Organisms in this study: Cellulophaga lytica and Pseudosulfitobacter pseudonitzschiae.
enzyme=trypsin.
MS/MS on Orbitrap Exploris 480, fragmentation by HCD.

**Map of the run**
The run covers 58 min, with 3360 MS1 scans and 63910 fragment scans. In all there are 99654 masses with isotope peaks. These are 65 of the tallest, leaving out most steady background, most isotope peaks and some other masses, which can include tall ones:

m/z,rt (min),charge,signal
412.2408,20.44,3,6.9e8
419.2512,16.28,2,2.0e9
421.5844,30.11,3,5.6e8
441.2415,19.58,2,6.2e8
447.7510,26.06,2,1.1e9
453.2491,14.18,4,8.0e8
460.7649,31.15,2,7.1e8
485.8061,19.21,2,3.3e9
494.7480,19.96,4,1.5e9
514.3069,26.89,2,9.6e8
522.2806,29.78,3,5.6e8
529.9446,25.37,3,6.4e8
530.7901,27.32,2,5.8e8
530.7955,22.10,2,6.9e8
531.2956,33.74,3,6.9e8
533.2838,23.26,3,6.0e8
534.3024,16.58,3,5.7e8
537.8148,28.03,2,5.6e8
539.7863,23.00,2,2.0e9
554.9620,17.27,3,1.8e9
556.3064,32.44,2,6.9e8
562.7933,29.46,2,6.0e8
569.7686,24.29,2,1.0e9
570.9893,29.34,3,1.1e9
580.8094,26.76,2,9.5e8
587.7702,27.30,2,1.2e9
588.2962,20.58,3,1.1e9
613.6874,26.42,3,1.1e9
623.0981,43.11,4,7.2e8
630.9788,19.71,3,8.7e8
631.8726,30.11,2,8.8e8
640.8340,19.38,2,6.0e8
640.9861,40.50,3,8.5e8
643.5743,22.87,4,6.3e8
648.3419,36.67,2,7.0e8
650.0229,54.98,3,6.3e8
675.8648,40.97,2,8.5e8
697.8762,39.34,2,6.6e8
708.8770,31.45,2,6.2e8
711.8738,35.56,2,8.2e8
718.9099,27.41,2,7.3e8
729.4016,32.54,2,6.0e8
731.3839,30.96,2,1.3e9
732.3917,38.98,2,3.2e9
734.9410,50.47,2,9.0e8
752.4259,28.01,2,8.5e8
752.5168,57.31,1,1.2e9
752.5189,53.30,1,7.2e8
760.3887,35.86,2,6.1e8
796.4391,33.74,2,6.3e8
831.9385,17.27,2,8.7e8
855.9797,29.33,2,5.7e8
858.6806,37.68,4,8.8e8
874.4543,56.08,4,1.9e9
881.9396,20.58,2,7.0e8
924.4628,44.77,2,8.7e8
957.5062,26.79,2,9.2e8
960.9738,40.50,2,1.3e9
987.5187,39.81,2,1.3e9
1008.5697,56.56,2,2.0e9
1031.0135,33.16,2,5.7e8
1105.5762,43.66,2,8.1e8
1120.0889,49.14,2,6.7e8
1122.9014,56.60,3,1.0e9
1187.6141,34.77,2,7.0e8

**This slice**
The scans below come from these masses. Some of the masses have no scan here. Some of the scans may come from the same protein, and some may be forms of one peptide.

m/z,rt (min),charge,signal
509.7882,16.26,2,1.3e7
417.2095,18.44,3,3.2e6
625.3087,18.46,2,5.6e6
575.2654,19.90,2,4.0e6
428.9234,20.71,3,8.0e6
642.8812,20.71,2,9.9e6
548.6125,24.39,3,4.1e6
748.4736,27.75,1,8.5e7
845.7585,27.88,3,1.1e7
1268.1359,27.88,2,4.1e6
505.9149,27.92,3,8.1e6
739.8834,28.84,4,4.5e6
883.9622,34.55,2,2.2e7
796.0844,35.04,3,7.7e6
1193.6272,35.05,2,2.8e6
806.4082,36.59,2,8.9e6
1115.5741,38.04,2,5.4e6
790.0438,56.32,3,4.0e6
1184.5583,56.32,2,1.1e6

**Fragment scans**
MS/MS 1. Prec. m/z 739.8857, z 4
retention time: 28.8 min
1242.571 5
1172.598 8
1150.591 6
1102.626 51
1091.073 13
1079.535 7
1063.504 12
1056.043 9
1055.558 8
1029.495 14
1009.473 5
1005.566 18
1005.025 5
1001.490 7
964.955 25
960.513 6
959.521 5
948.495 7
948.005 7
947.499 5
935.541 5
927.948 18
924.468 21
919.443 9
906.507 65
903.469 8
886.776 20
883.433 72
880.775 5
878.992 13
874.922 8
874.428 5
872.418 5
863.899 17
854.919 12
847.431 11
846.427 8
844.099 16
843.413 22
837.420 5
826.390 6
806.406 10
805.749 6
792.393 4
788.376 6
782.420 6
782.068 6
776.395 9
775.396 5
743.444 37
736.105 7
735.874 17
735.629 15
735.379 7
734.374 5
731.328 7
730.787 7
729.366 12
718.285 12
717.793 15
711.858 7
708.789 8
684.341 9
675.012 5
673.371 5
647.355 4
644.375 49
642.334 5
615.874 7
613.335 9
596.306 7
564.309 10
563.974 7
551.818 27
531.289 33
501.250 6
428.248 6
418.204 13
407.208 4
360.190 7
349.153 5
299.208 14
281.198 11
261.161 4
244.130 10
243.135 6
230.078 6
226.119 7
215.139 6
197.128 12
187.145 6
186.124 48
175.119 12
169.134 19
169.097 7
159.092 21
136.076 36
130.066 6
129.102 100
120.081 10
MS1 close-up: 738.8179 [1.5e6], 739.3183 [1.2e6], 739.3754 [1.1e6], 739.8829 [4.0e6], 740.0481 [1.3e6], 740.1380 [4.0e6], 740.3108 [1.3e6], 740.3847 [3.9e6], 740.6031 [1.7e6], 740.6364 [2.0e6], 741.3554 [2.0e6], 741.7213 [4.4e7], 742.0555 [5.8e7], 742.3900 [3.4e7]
Likeliest peptide: GKIENAYATDKGSFEDKPVYVLINER 99%
Fragment matches: {"175.12": "y1 +R", "418.20": "y3 +NE", "531.29": "y4 +I", "644.38": "y5 +L", "743.44": "y6 +V", "906.51": "y7 +Y", "1005.57": "y8 +V", "1102.63": "y9 +P", "551.82": "y9(2+)", "673.37": "y11(2+) +DK", "947.50": "y16(2+)", "1005.03": "y17(2+) +D", "1055.56": "y18(2+) +T", "1091.07": "y19(2+) +A", "1172.60": "y20(2+) +Y", "782.07": "y20(3+)", "805.75": "y21(3+) +A", "886.78": "y23(3+) +EN", "924.47": "y24(3+) +I", "186.12": "b2 +GK", "299.21": "b3 +I", "428.25": "b4 +E", "613.34": "b6 +NA", "776.40": "b7 +Y", "847.43": "b8 +A", "1063.50": "b10 +TD", "596.31": "b11(2+) +K", "863.90": "b16(2+)", "927.95": "b17(2+) +K", "684.34": "b19(3+) +PV", "846.43": "y14-NH3(2+)", "169.10": "b2-NH3", "281.20": "b3-H2O", "919.44": "b17-NH3(2+)", "735.38": "parent-H2O(4+)", "735.63": "parent-NH3(4+)", "169.13": "int(PV-CO)", "197.13": "int(PV)", "215.14": "int(IE-CO)", "243.14": "int(IE)", "244.13": "int(DK)", "349.15": "int(NAY)", "360.19": "int(PVY)", "120.08": "Imm-F", "136.08": "Imm-Y", "735.87": "parent-NH3(4+) 13C", "948.01": "y16(2+) 13C"}

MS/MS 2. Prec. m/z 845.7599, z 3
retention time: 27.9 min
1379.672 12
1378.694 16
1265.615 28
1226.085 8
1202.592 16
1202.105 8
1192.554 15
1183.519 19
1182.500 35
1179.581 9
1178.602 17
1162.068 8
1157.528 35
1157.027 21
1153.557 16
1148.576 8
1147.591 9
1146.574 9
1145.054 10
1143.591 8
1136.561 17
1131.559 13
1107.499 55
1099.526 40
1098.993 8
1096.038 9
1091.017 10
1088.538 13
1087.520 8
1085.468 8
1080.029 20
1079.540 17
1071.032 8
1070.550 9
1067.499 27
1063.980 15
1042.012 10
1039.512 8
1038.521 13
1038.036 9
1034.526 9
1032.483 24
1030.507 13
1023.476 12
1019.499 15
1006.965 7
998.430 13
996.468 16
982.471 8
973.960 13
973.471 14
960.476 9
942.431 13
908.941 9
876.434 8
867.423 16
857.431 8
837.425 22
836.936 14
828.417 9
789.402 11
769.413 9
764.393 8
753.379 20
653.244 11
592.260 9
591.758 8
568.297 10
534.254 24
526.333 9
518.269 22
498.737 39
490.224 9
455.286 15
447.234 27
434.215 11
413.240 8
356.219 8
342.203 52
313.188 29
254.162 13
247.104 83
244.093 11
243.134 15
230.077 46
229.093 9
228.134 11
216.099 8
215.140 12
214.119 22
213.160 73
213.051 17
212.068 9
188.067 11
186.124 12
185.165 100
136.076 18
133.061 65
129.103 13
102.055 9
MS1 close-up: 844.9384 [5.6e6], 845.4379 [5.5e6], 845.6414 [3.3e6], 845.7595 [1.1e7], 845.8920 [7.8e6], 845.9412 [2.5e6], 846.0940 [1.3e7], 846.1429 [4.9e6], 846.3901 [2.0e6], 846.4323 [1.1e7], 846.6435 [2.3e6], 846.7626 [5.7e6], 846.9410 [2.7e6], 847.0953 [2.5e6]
Likeliest peptide: VLELANENFKDKDLETTNTLNN 99%
Fragment matches: {"133.06": "y1 +N", "247.10": "y2 +N", "1019.50": "y9", "753.38": "y13(2+)", "1162.07": "y20(2+)", "213.16": "b2 +VL", "342.20": "b3 +E", "455.29": "b4 +L", "526.33": "b5 +A", "769.41": "b7 +NE", "1030.51": "b9 +NF", "1038.04": "b18(2+)", "1088.54": "b19(2+) +T", "1202.11": "b21(2+) +LN", "229.09": "y2-H2O", "230.08": "y2-NH3", "996.47": "y17-H2O(2+)", "1032.48": "y18-NH3(2+)", "1153.56": "y20-NH3(2+)", "1079.54": "b19-H2O(2+)", "1080.03": "b19-NH3(2+)", "1136.56": "b20-NH3(2+)", "185.17": "a2", "356.22": "int(LEL)", "102.06": "Imm-E"}
Looks chimeric with: NVVISGSGNVAQFAAEK (2+), giving b2 214.12, b3 313.19, y7 764.39, b9 828.42, y10 1034.53, y13 1265.62, y14 1378.69

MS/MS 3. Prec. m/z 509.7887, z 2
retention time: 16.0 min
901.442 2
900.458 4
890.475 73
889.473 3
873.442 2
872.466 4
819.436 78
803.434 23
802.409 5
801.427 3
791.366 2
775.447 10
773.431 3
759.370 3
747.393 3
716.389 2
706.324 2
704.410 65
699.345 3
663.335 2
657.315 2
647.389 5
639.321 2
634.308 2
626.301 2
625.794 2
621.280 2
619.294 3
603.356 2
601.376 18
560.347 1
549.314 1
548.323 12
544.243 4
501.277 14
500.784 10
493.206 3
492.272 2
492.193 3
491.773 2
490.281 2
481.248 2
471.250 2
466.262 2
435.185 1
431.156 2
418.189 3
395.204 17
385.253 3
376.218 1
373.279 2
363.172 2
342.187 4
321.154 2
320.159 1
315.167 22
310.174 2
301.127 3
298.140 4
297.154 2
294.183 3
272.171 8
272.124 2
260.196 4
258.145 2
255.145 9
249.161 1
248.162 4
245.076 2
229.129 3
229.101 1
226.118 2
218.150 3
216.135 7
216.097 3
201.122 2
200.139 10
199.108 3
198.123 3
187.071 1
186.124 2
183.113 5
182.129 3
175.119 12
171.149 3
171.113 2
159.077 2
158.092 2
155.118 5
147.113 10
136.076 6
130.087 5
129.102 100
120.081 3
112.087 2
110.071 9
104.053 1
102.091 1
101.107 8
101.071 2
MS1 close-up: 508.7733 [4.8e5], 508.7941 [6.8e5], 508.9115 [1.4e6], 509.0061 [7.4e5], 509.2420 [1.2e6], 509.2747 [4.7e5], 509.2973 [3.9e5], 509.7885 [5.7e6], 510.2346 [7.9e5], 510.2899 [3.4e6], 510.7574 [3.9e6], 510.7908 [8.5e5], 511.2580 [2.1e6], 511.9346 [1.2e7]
Likeliest peptide: SKSDPMLLK 90%
Fragment matches: {"147.11": "y1 +K", "260.20": "y2 +L", "373.28": "y3 +L", "601.38": "y5 +PM", "716.39": "y6 +D", "803.43": "y7 +S", "466.26": "y8(2+) +K", "216.14": "b2 +SK", "418.19": "b4 +SD", "759.37": "b7 +PML", "872.47": "b8 +L", "129.10": "y1-H2O", "130.09": "y1-NH3", "198.12": "b2-H2O", "199.11": "b2-NH3", "500.78": "parent-H2O(2+)", "501.28": "parent-NH3(2+)", "101.11": "Imm-K", "104.05": "Imm-M"}

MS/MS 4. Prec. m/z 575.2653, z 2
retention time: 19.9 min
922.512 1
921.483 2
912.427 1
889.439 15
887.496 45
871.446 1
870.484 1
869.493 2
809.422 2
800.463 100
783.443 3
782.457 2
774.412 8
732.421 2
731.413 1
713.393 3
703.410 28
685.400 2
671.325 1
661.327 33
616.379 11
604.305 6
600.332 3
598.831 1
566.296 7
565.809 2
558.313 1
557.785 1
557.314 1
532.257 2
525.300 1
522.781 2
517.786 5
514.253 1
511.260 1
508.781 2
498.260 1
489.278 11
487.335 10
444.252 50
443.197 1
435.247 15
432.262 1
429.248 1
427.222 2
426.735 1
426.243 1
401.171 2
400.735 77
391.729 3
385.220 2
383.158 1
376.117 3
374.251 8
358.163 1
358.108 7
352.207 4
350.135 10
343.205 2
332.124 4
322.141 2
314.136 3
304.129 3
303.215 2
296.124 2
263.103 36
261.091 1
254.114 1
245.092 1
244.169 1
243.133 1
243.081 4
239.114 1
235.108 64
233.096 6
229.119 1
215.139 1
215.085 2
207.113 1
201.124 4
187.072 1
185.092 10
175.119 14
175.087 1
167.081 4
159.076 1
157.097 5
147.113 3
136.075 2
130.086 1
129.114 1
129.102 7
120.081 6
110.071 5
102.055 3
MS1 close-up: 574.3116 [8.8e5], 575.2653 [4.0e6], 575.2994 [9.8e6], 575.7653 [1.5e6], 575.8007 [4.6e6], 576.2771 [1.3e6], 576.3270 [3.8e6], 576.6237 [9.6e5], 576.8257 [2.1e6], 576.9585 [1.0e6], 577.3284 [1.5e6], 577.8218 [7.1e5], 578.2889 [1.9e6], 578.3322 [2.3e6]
Likeliest peptide: EMDLGDGSAVR 99%
Fragment matches: {"175.12": "y1 +R", "489.28": "y5", "604.31": "y6 +D", "661.33": "y7 +G", "774.41": "y8 +L", "889.44": "y9 +D", "261.09": "b2 +EM", "376.12": "b3 +D", "243.08": "b2-H2O", "358.11": "b3-H2O", "102.06": "a1", "233.10": "a2", "129.11": "Imm-R"}
Looks chimeric with: DFSPSEIAKR (2+), giving b2 263.10, y2 303.22, b3 350.14, y3 374.25, y4 487.34, y5 616.38, y6 703.41, y7 800.46, y8 887.50

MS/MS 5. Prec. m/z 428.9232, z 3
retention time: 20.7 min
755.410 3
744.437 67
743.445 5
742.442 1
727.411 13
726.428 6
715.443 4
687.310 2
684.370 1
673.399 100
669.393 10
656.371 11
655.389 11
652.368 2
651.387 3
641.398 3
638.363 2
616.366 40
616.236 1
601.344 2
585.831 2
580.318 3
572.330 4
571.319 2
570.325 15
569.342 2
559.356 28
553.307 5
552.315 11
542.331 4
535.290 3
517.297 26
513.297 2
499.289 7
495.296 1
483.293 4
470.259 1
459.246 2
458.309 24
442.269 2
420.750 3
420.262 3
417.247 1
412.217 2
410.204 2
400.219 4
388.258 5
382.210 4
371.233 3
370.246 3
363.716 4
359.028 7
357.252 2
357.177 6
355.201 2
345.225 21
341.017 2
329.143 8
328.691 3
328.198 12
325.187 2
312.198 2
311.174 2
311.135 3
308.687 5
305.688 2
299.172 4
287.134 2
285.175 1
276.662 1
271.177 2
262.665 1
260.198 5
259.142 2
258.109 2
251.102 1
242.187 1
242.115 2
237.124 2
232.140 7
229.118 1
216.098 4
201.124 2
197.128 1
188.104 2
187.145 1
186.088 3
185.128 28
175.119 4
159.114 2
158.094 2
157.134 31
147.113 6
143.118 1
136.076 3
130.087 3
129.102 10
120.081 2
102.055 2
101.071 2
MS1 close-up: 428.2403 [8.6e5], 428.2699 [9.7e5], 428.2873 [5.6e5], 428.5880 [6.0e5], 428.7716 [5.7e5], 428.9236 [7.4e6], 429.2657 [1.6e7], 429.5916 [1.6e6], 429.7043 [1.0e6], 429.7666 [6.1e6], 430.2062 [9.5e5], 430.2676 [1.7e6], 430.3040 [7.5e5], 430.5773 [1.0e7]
Likeliest peptide: KLPSGSVVEQLK 99%
Fragment matches: {"147.11": "y1 +K", "260.20": "y2 +L", "388.26": "y3 +Q", "517.30": "y4 +E", "616.37": "y5 +V", "308.69": "y5(2+)", "715.44": "y6 +V", "242.19": "b2 +KL", "483.29": "b5 +PSG", "570.33": "b6 +S", "669.39": "b7 +V", "129.10": "y1-H2O", "130.09": "y1-NH3", "370.25": "y3-H2O", "371.23": "y3-NH3", "499.29": "y4-H2O", "552.32": "b6-H2O", "276.66": "b6-H2O(2+)", "651.39": "b7-H2O", "652.37": "b7-NH3", "542.33": "a6", "641.40": "a7", "242.12": "int(PSG)", "329.14": "int(PSGS)", "355.20": "int(LPSG)", "357.18": "int(VEQ)", "470.26": "int(VEQL)", "101.07": "Imm-Q", "102.06": "Imm-E"}
Looks chimeric with: IANTILGR (2+), giving y1 175.12, b2 185.13, y2 232.14, b3 299.17, y3 345.23, b4 400.22, y4 458.31, y5 559.36, y6 673.40, y7 744.44

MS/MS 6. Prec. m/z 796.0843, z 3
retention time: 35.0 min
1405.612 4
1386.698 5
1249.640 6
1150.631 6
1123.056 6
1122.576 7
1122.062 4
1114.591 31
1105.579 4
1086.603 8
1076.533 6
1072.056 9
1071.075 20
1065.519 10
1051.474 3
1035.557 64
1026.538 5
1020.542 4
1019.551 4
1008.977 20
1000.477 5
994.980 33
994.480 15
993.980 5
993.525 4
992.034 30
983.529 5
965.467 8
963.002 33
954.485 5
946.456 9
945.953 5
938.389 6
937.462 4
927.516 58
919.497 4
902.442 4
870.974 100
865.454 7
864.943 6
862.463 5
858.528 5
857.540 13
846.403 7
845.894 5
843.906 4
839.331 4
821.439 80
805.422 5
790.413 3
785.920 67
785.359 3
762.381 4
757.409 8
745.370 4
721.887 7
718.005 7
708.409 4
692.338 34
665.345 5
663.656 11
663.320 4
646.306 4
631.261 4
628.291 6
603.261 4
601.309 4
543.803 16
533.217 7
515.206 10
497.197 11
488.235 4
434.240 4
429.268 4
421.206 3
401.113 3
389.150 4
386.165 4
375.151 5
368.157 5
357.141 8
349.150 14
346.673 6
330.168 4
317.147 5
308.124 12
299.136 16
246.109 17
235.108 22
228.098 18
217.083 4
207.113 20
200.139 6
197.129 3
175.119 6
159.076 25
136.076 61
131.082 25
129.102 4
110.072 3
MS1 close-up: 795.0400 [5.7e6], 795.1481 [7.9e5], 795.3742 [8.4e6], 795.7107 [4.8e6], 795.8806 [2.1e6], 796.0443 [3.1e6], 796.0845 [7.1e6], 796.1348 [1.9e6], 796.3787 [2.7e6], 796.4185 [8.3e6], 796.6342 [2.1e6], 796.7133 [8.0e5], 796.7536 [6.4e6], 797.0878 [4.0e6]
Likeliest peptide: SASASEIVAGALQDNDVGTIVGRR 99%
Fragment matches: {"175.12": "y1 +R", "857.54": "y8", "429.27": "y8(2+)", "1086.60": "y10 +ND", "543.80": "y10(2+)", "665.35": "y12(2+) +QD", "721.89": "y13(2+) +L", "757.41": "y14(2+) +A", "785.92": "y15(2+) +G", "821.44": "y16(2+) +A", "870.97": "y17(2+) +V", "927.52": "y18(2+) +I", "992.03": "y19(2+) +E", "1035.56": "y20(2+) +S", "1071.08": "y21(2+) +A", "1114.59": "y22(2+) +S", "159.08": "b2 +SA", "246.11": "b3 +S", "317.15": "b4 +A", "533.22": "b6 +SE", "646.31": "b7 +I", "745.37": "b8 +V", "862.46": "y17-NH3(2+)", "983.53": "y19-NH3(2+)", "1026.54": "y20-H2O(2+)", "1105.58": "y22-H2O(2+)", "228.10": "b3-H2O", "299.14": "b4-H2O", "386.17": "b5-H2O", "515.21": "b6-H2O", "628.29": "b7-H2O", "131.08": "a2", "790.41": "parent-NH3(3+)", "217.08": "int(SE)", "330.17": "int(SEI)", "375.15": "int(SASE)"}

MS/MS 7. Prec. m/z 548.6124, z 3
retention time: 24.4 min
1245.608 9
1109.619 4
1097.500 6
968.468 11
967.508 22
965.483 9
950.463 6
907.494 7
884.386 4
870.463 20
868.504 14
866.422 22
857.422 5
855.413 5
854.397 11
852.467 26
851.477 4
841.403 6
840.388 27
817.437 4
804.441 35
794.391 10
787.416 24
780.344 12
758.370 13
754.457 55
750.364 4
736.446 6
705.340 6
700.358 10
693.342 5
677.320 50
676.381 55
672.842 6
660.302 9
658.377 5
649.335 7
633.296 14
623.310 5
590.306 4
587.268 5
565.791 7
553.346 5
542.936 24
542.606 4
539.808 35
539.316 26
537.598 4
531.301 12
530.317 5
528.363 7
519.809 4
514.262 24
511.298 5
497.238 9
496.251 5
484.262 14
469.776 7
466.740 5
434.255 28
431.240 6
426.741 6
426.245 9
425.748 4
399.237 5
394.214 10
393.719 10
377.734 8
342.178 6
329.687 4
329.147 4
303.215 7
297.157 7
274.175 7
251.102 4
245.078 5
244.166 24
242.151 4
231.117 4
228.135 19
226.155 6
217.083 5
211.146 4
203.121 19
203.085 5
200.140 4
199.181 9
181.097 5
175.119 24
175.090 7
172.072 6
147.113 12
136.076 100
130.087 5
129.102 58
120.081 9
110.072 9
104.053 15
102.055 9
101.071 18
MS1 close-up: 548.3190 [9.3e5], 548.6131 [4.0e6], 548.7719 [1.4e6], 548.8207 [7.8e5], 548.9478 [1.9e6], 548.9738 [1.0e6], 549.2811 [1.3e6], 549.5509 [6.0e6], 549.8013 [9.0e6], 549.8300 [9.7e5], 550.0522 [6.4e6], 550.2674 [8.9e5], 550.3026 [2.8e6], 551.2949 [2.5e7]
Likeliest peptide: KGNVDYYQELMKR 99%
Fragment matches: {"175.12": "y1 +R", "303.22": "y2 +K", "434.26": "y3 +M", "274.18": "y4(2+) +L", "676.38": "y5 +E", "804.44": "y6 +Q", "967.51": "y7 +Y", "484.26": "y7(2+)", "565.79": "y8(2+) +Y", "1245.61": "y9 +D", "623.31": "y9(2+)", "672.84": "y10(2+) +V", "758.37": "y12(2+) +GN", "399.24": "b4", "514.26": "b5 +D", "677.32": "b6 +Y", "840.39": "b7 +Y", "1097.50": "b9 +QE", "530.32": "y4-NH3", "658.38": "y5-H2O", "329.69": "y5-H2O(2+)", "787.42": "y6-NH3", "393.72": "y6-H2O(2+)", "394.21": "y6-NH3(2+)", "950.46": "y7-NH3", "496.25": "b5-H2O", "497.24": "b5-NH3", "660.30": "b6-NH3", "649.34": "a6", "542.61": "parent-H2O(3+)", "542.94": "parent-NH3(3+)", "172.07": "int(GN)", "329.15": "int(NVD)", "101.07": "Imm-Q", "102.06": "Imm-E", "104.05": "Imm-M", "136.08": "Imm-Y"}

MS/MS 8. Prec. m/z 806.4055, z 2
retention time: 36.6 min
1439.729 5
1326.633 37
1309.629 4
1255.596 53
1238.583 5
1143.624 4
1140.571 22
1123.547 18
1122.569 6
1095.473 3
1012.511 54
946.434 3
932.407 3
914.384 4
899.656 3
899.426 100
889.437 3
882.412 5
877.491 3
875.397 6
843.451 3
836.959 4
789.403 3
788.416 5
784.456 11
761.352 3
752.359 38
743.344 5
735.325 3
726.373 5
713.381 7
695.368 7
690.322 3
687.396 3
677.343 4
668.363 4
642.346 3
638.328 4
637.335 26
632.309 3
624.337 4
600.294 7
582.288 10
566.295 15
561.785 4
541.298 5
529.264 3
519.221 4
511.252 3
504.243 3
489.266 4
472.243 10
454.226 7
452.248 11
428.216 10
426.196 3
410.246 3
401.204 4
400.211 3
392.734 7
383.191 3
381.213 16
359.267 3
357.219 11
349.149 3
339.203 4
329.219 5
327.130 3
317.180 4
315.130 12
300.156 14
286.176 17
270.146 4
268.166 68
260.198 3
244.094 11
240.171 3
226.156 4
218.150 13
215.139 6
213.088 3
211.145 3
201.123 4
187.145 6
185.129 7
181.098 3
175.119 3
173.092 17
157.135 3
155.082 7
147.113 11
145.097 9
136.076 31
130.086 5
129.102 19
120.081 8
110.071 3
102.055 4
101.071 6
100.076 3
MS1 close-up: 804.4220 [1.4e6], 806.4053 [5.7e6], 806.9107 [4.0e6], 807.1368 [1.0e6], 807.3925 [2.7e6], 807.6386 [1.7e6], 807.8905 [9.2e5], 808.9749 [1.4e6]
Likeliest peptide: ATLADQLFDANAYAK 99%
Fragment matches: {"147.11": "y1 +K", "218.15": "y2 +A", "381.21": "y3 +Y", "452.25": "y4 +A", "566.30": "y5 +N", "637.34": "y6 +A", "752.36": "y7 +D", "899.43": "y8 +F", "1012.51": "y9 +L", "1140.57": "y10 +Q", "1255.60": "y11 +D", "1326.63": "y12 +A", "1439.73": "y13 +L", "173.09": "b2 +AT", "286.18": "b3 +L", "472.24": "b5 +AD", "600.29": "b6 +Q", "713.38": "b7 +L", "129.10": "y1-H2O", "130.09": "y1-NH3", "201.12": "y2-NH3", "735.33": "y7-NH3", "1122.57": "y10-H2O", "1123.55": "y10-NH3", "561.79": "y10-H2O(2+)", "1238.58": "y11-NH3", "155.08": "b2-H2O", "268.17": "b3-H2O", "339.20": "b4-H2O", "454.23": "b5-H2O", "582.29": "b6-H2O", "695.37": "b7-H2O", "145.10": "a2", "157.14": "int(LA-CO)", "185.13": "int(LA)", "187.15": "int(TL-CO)", "215.14": "int(TL)", "244.09": "int(DQ)", "300.16": "int(LAD)", "315.13": "int(ADQ)", "349.15": "int(NAY)", "401.20": "int(TLAD)", "428.22": "int(LADQ)", "504.24": "int(DQLF)", "101.07": "Imm-Q", "120.08": "Imm-F", "136.08": "Imm-Y"}

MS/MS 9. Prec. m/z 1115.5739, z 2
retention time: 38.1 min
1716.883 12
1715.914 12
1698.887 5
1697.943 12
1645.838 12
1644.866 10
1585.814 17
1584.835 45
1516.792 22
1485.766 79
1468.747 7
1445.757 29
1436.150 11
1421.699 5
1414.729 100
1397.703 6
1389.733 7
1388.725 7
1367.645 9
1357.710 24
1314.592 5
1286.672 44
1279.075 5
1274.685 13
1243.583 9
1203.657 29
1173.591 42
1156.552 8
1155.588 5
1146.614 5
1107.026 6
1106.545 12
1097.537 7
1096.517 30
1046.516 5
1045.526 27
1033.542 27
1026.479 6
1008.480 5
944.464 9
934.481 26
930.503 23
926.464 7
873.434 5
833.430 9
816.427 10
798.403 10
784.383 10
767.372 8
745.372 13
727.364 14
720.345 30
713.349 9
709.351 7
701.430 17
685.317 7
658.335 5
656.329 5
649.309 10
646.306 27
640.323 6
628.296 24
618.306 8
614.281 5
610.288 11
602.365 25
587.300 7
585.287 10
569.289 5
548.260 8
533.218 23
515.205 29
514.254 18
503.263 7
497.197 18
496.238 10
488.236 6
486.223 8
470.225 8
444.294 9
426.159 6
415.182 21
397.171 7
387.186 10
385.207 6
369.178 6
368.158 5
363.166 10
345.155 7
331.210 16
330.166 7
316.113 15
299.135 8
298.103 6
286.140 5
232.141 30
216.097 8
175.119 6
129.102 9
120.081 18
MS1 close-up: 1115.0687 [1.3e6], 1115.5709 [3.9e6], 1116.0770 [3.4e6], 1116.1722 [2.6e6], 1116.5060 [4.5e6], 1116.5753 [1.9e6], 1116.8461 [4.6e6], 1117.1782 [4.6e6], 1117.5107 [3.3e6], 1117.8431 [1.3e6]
Against scan 6, this peptide measures about 156.10 Da lighter. Shared peaks include that scan's b6, b7, b8 and y1. Moved by the same mass, divided by the ion's charge: scan 6's y8 to 701.43 (y7 here), y10 to 930.50 (y9 here), y12(2+) to 587.30 (y11(2+) here).
Likeliest peptide: SASASEIVAGALQDNDVGTIVGR 99%
Fragment matches: {"175.12": "y1 +R", "232.14": "y2 +G", "331.21": "y3 +V", "444.29": "y4 +I", "602.37": "y6 +GT", "701.43": "y7 +V", "930.50": "y9 +ND", "1045.53": "y10 +D", "1173.59": "y11 +Q", "587.30": "y11(2+)", "1286.67": "y12 +L", "1357.71": "y13 +A", "1414.73": "y14 +G", "1485.77": "y15 +A", "1584.84": "y16 +V", "533.22": "b6", "646.31": "b7 +I", "745.37": "b8 +V", "873.43": "b10 +AG", "944.46": "b11 +A", "1155.59": "y11-H2O", "1156.55": "y11-NH3", "1397.70": "y14-NH3", "1468.75": "y15-NH3", "299.14": "b4-H2O", "515.21": "b6-H2O", "628.30": "b7-H2O", "727.36": "b8-H2O", "798.40": "b9-H2O", "926.46": "b11-H2O", "330.17": "int(SEI)"}
Looks chimeric with: EADVVAQAGNAGIVTIATNMAGR (2+), giving b3 316.11, b4 415.18, b5 514.25, y5 548.26, b6 585.29, y6 649.31, b7 713.35, y7 720.35, b8 784.38, y8 833.43, y9 934.48, y10 1033.54, y12 1203.66, y13 1274.69, y14 1388.73, y15 1445.76, y16 1516.79

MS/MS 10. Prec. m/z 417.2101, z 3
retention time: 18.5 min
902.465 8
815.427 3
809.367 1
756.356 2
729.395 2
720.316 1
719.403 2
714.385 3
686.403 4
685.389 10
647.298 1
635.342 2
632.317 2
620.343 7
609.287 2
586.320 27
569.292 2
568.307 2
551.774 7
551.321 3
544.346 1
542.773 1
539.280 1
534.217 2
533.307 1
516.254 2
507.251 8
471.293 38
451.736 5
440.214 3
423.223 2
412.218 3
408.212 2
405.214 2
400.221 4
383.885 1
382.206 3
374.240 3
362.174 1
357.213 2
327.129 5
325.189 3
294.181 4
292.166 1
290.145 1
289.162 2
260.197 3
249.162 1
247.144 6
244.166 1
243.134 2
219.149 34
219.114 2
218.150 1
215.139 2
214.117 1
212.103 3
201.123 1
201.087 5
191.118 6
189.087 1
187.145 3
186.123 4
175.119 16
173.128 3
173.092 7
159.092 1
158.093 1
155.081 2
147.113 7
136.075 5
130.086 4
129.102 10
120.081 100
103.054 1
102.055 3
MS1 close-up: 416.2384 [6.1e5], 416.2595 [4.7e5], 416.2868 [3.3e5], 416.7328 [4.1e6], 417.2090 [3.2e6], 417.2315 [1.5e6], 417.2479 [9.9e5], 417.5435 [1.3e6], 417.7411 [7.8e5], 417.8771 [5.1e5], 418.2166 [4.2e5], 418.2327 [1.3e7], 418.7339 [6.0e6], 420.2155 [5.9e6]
Likeliest peptide: FAESTYKEFK 99%
Fragment matches: {"147.11": "y1 +K", "294.18": "y2 +F", "423.22": "y3 +E", "551.32": "y4 +K", "714.39": "y5 +Y", "815.43": "y6 +T", "408.21": "y6(2+)", "902.47": "y7 +S", "451.74": "y7(2+)", "516.25": "y8(2+) +E", "551.77": "y9(2+) +A", "219.11": "b2 +FA", "129.10": "y1-H2O", "130.09": "y1-NH3", "405.21": "y3-H2O", "533.31": "y4-H2O", "507.25": "y8-H2O(2+)", "542.77": "y9-H2O(2+)", "809.37": "b7-H2O", "191.12": "a2", "173.09": "int(AE-CO)", "189.09": "int(ST)", "201.09": "int(AE)", "292.17": "int(YK)", "102.06": "Imm-E", "120.08": "Imm-F", "136.08": "Imm-Y"}
Looks chimeric with: FVDPNIK (2+), giving b2 247.14, y2 260.20, b3 362.17, y3 374.24, y4 471.29, y5 586.32, y6 685.39

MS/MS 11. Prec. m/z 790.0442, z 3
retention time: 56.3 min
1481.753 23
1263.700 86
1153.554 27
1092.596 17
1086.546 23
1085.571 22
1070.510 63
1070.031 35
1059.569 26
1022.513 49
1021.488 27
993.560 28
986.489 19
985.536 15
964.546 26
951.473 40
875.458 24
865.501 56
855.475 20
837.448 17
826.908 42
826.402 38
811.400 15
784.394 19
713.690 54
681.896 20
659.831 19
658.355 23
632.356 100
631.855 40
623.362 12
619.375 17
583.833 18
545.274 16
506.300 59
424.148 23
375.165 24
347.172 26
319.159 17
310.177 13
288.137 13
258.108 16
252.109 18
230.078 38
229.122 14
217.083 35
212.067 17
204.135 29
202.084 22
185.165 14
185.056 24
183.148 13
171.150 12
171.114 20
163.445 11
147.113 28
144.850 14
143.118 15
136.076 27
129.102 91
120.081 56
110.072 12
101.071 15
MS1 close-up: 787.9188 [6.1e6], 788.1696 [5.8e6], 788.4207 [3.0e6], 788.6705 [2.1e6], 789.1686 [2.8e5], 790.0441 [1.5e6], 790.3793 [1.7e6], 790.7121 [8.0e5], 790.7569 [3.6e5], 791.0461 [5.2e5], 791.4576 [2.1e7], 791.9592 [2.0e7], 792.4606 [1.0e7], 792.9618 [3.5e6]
Likeliest peptide: DNPGGYLGIAEQMADEFLKDGK 90%
Fragment matches: {"147.11": "y1 +K", "204.14": "y2 +G", "319.16": "y3 +D", "951.47": "y8", "1022.51": "y9 +A", "1153.55": "y10 +M", "826.40": "y15(2+)", "1021.49": "y19(2+)", "1070.03": "y20(2+) +P", "230.08": "b2 +DN", "129.10": "y1-H2O", "212.07": "b2-H2O", "424.15": "b5-NH3", "202.08": "a2", "375.17": "int(PGGY)", "545.27": "int(PGGYLG)", "101.07": "Imm-Q", "120.08": "Imm-F", "136.08": "Imm-Y", "826.91": "y15(2+) 13C"}

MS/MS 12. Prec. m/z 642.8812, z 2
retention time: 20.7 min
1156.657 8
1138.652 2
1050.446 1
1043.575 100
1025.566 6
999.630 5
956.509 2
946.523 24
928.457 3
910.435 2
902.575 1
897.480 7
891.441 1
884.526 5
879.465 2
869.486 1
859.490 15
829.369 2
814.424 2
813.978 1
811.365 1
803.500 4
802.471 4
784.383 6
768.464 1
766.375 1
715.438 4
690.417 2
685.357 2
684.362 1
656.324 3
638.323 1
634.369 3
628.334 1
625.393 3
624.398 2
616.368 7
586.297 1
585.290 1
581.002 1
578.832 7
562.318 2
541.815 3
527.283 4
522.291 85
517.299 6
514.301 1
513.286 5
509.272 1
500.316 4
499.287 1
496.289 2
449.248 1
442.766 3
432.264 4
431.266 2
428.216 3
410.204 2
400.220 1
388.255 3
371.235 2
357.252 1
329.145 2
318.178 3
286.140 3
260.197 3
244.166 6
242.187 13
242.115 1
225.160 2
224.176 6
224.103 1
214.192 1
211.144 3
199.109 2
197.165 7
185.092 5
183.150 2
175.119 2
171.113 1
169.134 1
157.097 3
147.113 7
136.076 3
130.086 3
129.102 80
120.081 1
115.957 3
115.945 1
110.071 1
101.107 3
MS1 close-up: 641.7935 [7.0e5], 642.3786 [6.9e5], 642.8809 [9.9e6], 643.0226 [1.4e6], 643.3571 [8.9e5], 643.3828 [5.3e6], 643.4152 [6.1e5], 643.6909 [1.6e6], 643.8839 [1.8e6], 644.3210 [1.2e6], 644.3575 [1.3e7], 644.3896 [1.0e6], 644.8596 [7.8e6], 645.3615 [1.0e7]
Same neutral mass as scan 5, at another charge and at about the same time. Shared peaks include scan 5's b2, y1, y2, y3, y4, y5 and y6.
Likeliest peptide: KLPSGSVVEQLK 99%
Fragment matches: {"147.11": "y1 +K", "260.20": "y2 +L", "388.26": "y3 +Q", "517.30": "y4 +E", "616.37": "y5 +V", "715.44": "y6 +V", "802.47": "y7 +S", "859.49": "y8 +G", "946.52": "y9 +S", "1043.58": "y10 +P", "522.29": "y10(2+)", "1156.66": "y11 +L", "578.83": "y11(2+)", "242.19": "b2 +KL", "768.46": "b8", "1025.57": "b10 +EQ", "513.29": "b10(2+)", "1138.65": "b11 +L", "129.10": "y1-H2O", "130.09": "y1-NH3", "499.29": "y4-H2O", "224.18": "b2-H2O", "225.16": "b2-NH3", "101.11": "a1", "214.19": "a2", "634.37": "parent-NH3(2+)", "157.10": "int(PS-CO)", "183.15": "int(LP-CO)", "185.09": "int(PS)", "211.14": "int(LP)", "224.10": "int(PSG-H2O)", "242.12": "int(PSG)", "329.15": "int(PSGS)", "428.22": "int(PSGSV)", "527.28": "int(PSGSVV)"}

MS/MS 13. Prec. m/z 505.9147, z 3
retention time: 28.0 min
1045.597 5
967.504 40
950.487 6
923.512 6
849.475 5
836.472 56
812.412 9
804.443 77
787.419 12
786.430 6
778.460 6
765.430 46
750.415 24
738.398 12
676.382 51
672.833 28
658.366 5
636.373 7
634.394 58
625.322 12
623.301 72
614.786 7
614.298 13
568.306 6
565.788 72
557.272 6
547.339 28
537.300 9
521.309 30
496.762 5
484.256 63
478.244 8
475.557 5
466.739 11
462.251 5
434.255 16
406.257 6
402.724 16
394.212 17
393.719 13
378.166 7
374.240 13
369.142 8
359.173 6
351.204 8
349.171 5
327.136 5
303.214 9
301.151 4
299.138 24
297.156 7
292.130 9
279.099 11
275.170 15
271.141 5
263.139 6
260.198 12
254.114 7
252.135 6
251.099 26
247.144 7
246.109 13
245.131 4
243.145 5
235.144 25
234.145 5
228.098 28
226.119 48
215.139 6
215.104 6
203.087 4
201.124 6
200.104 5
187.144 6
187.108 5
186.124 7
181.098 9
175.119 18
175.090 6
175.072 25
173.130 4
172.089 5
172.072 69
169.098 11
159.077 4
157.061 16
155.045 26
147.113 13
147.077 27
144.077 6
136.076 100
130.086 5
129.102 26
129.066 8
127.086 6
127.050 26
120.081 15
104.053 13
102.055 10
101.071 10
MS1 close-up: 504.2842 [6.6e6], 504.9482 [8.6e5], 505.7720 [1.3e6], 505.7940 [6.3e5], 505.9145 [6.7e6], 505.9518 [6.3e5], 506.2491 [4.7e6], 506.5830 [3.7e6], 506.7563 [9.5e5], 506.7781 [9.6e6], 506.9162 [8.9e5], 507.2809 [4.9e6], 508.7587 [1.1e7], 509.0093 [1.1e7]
Compared with scan 7, this peptide measures about 128.09 Da lighter. The peaks in common include that scan's y3, y5, y6, y7, y7(2+), y8(2+), y9(2+) and y10(2+). Shifted by that mass: that scan's b4 to 271.14 (b3 here).
Likeliest peptide: GNVDYYQELMKR 99%
Fragment matches: {"175.12": "y1 +R", "303.21": "y2 +K", "434.26": "y3 +M", "547.34": "y4 +L", "676.38": "y5 +E", "804.44": "y6 +Q", "402.72": "y6(2+)", "967.50": "y7 +Y", "484.26": "y7(2+)", "565.79": "y8(2+) +Y", "623.30": "y9(2+) +D", "672.83": "y10(2+) +V", "172.07": "b2 +GN", "271.14": "b3 +V", "658.37": "y5-H2O", "786.43": "y6-H2O", "787.42": "y6-NH3", "393.72": "y6-H2O(2+)", "394.21": "y6-NH3(2+)", "557.27": "y8-NH3(2+)", "614.30": "y9-H2O(2+)", "614.79": "y9-NH3(2+)", "155.05": "b2-NH3", "254.11": "b3-NH3", "369.14": "b4-NH3", "144.08": "a2", "243.15": "a3", "187.11": "int(VD-CO)", "215.10": "int(VD)", "245.13": "int(LM)", "279.10": "int(DY)", "292.13": "int(YQ)", "299.14": "int(YY-CO)", "327.14": "int(YY)", "378.17": "int(VDY)", "101.07": "Imm-Q", "102.06": "Imm-E", "104.05": "Imm-M", "136.08": "Imm-Y"}
Looks chimeric with: YVNVSVFGK (2+), giving y1 147.11, b2 263.14, y3 351.20, y5 537.30, y6 636.37, y7 750.42

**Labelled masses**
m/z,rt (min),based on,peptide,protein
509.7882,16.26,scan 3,SKSDPMLLK,Carboxyl-terminal protease (F0RA76)
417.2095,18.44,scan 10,FAESTYKEFK,Carboxyl-terminal protease (F0RA76)
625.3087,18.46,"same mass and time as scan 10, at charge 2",FAESTYKEFK,Carboxyl-terminal protease (F0RA76)
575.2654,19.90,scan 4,EMDLGDGSAVR,Carboxyl-terminal protease (F0RA76)
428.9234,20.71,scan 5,KLPSGSVVEQLK,Carboxyl-terminal protease (F0RA76)
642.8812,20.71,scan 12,KLPSGSVVEQLK,Carboxyl-terminal protease (F0RA76)
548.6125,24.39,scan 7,KGNVDYYQELMKR,Carboxyl-terminal protease (F0RA76)
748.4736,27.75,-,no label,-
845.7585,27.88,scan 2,VLELANENFKDKDLETTNTLNN,Carboxyl-terminal protease (F0RA76)
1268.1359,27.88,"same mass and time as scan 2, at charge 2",VLELANENFKDKDLETTNTLNN,Carboxyl-terminal protease (F0RA76)
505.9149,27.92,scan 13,GNVDYYQELMKR,Carboxyl-terminal protease (F0RA76)
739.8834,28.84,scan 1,GKIENAYATDKGSFEDKPVYVLINER,Carboxyl-terminal protease (F0RA76)
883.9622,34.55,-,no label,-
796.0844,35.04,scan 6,SASASEIVAGALQDNDVGTIVGRR,Carboxyl-terminal protease (F0RA76)
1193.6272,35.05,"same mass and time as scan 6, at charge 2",SASASEIVAGALQDNDVGTIVGRR,Carboxyl-terminal protease (F0RA76)
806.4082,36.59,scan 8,ATLADQLFDANAYAK,Carboxyl-terminal protease (F0RA76)
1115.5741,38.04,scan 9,SASASEIVAGALQDNDVGTIVGR,Carboxyl-terminal protease (F0RA76)
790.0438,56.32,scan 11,DNPGGYLGIAEQMADEFLKDGK,Carboxyl-terminal protease (F0RA76)
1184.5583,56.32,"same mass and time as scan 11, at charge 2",DNPGGYLGIAEQMADEFLKDGK,Carboxyl-terminal protease (F0RA76)

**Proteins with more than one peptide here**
- Scans 1, 2, 3, 4, 5, 6, 7, 8, 9, 10, 11, 12 and 13: 12 peptides of Carboxyl-terminal protease (Celly_1596, F0RA76). These scans cover residues 149-160, 212-221, 241-262, 272-321, 331-341, 361-373, 495-509 and 512-542 of its 542 residues.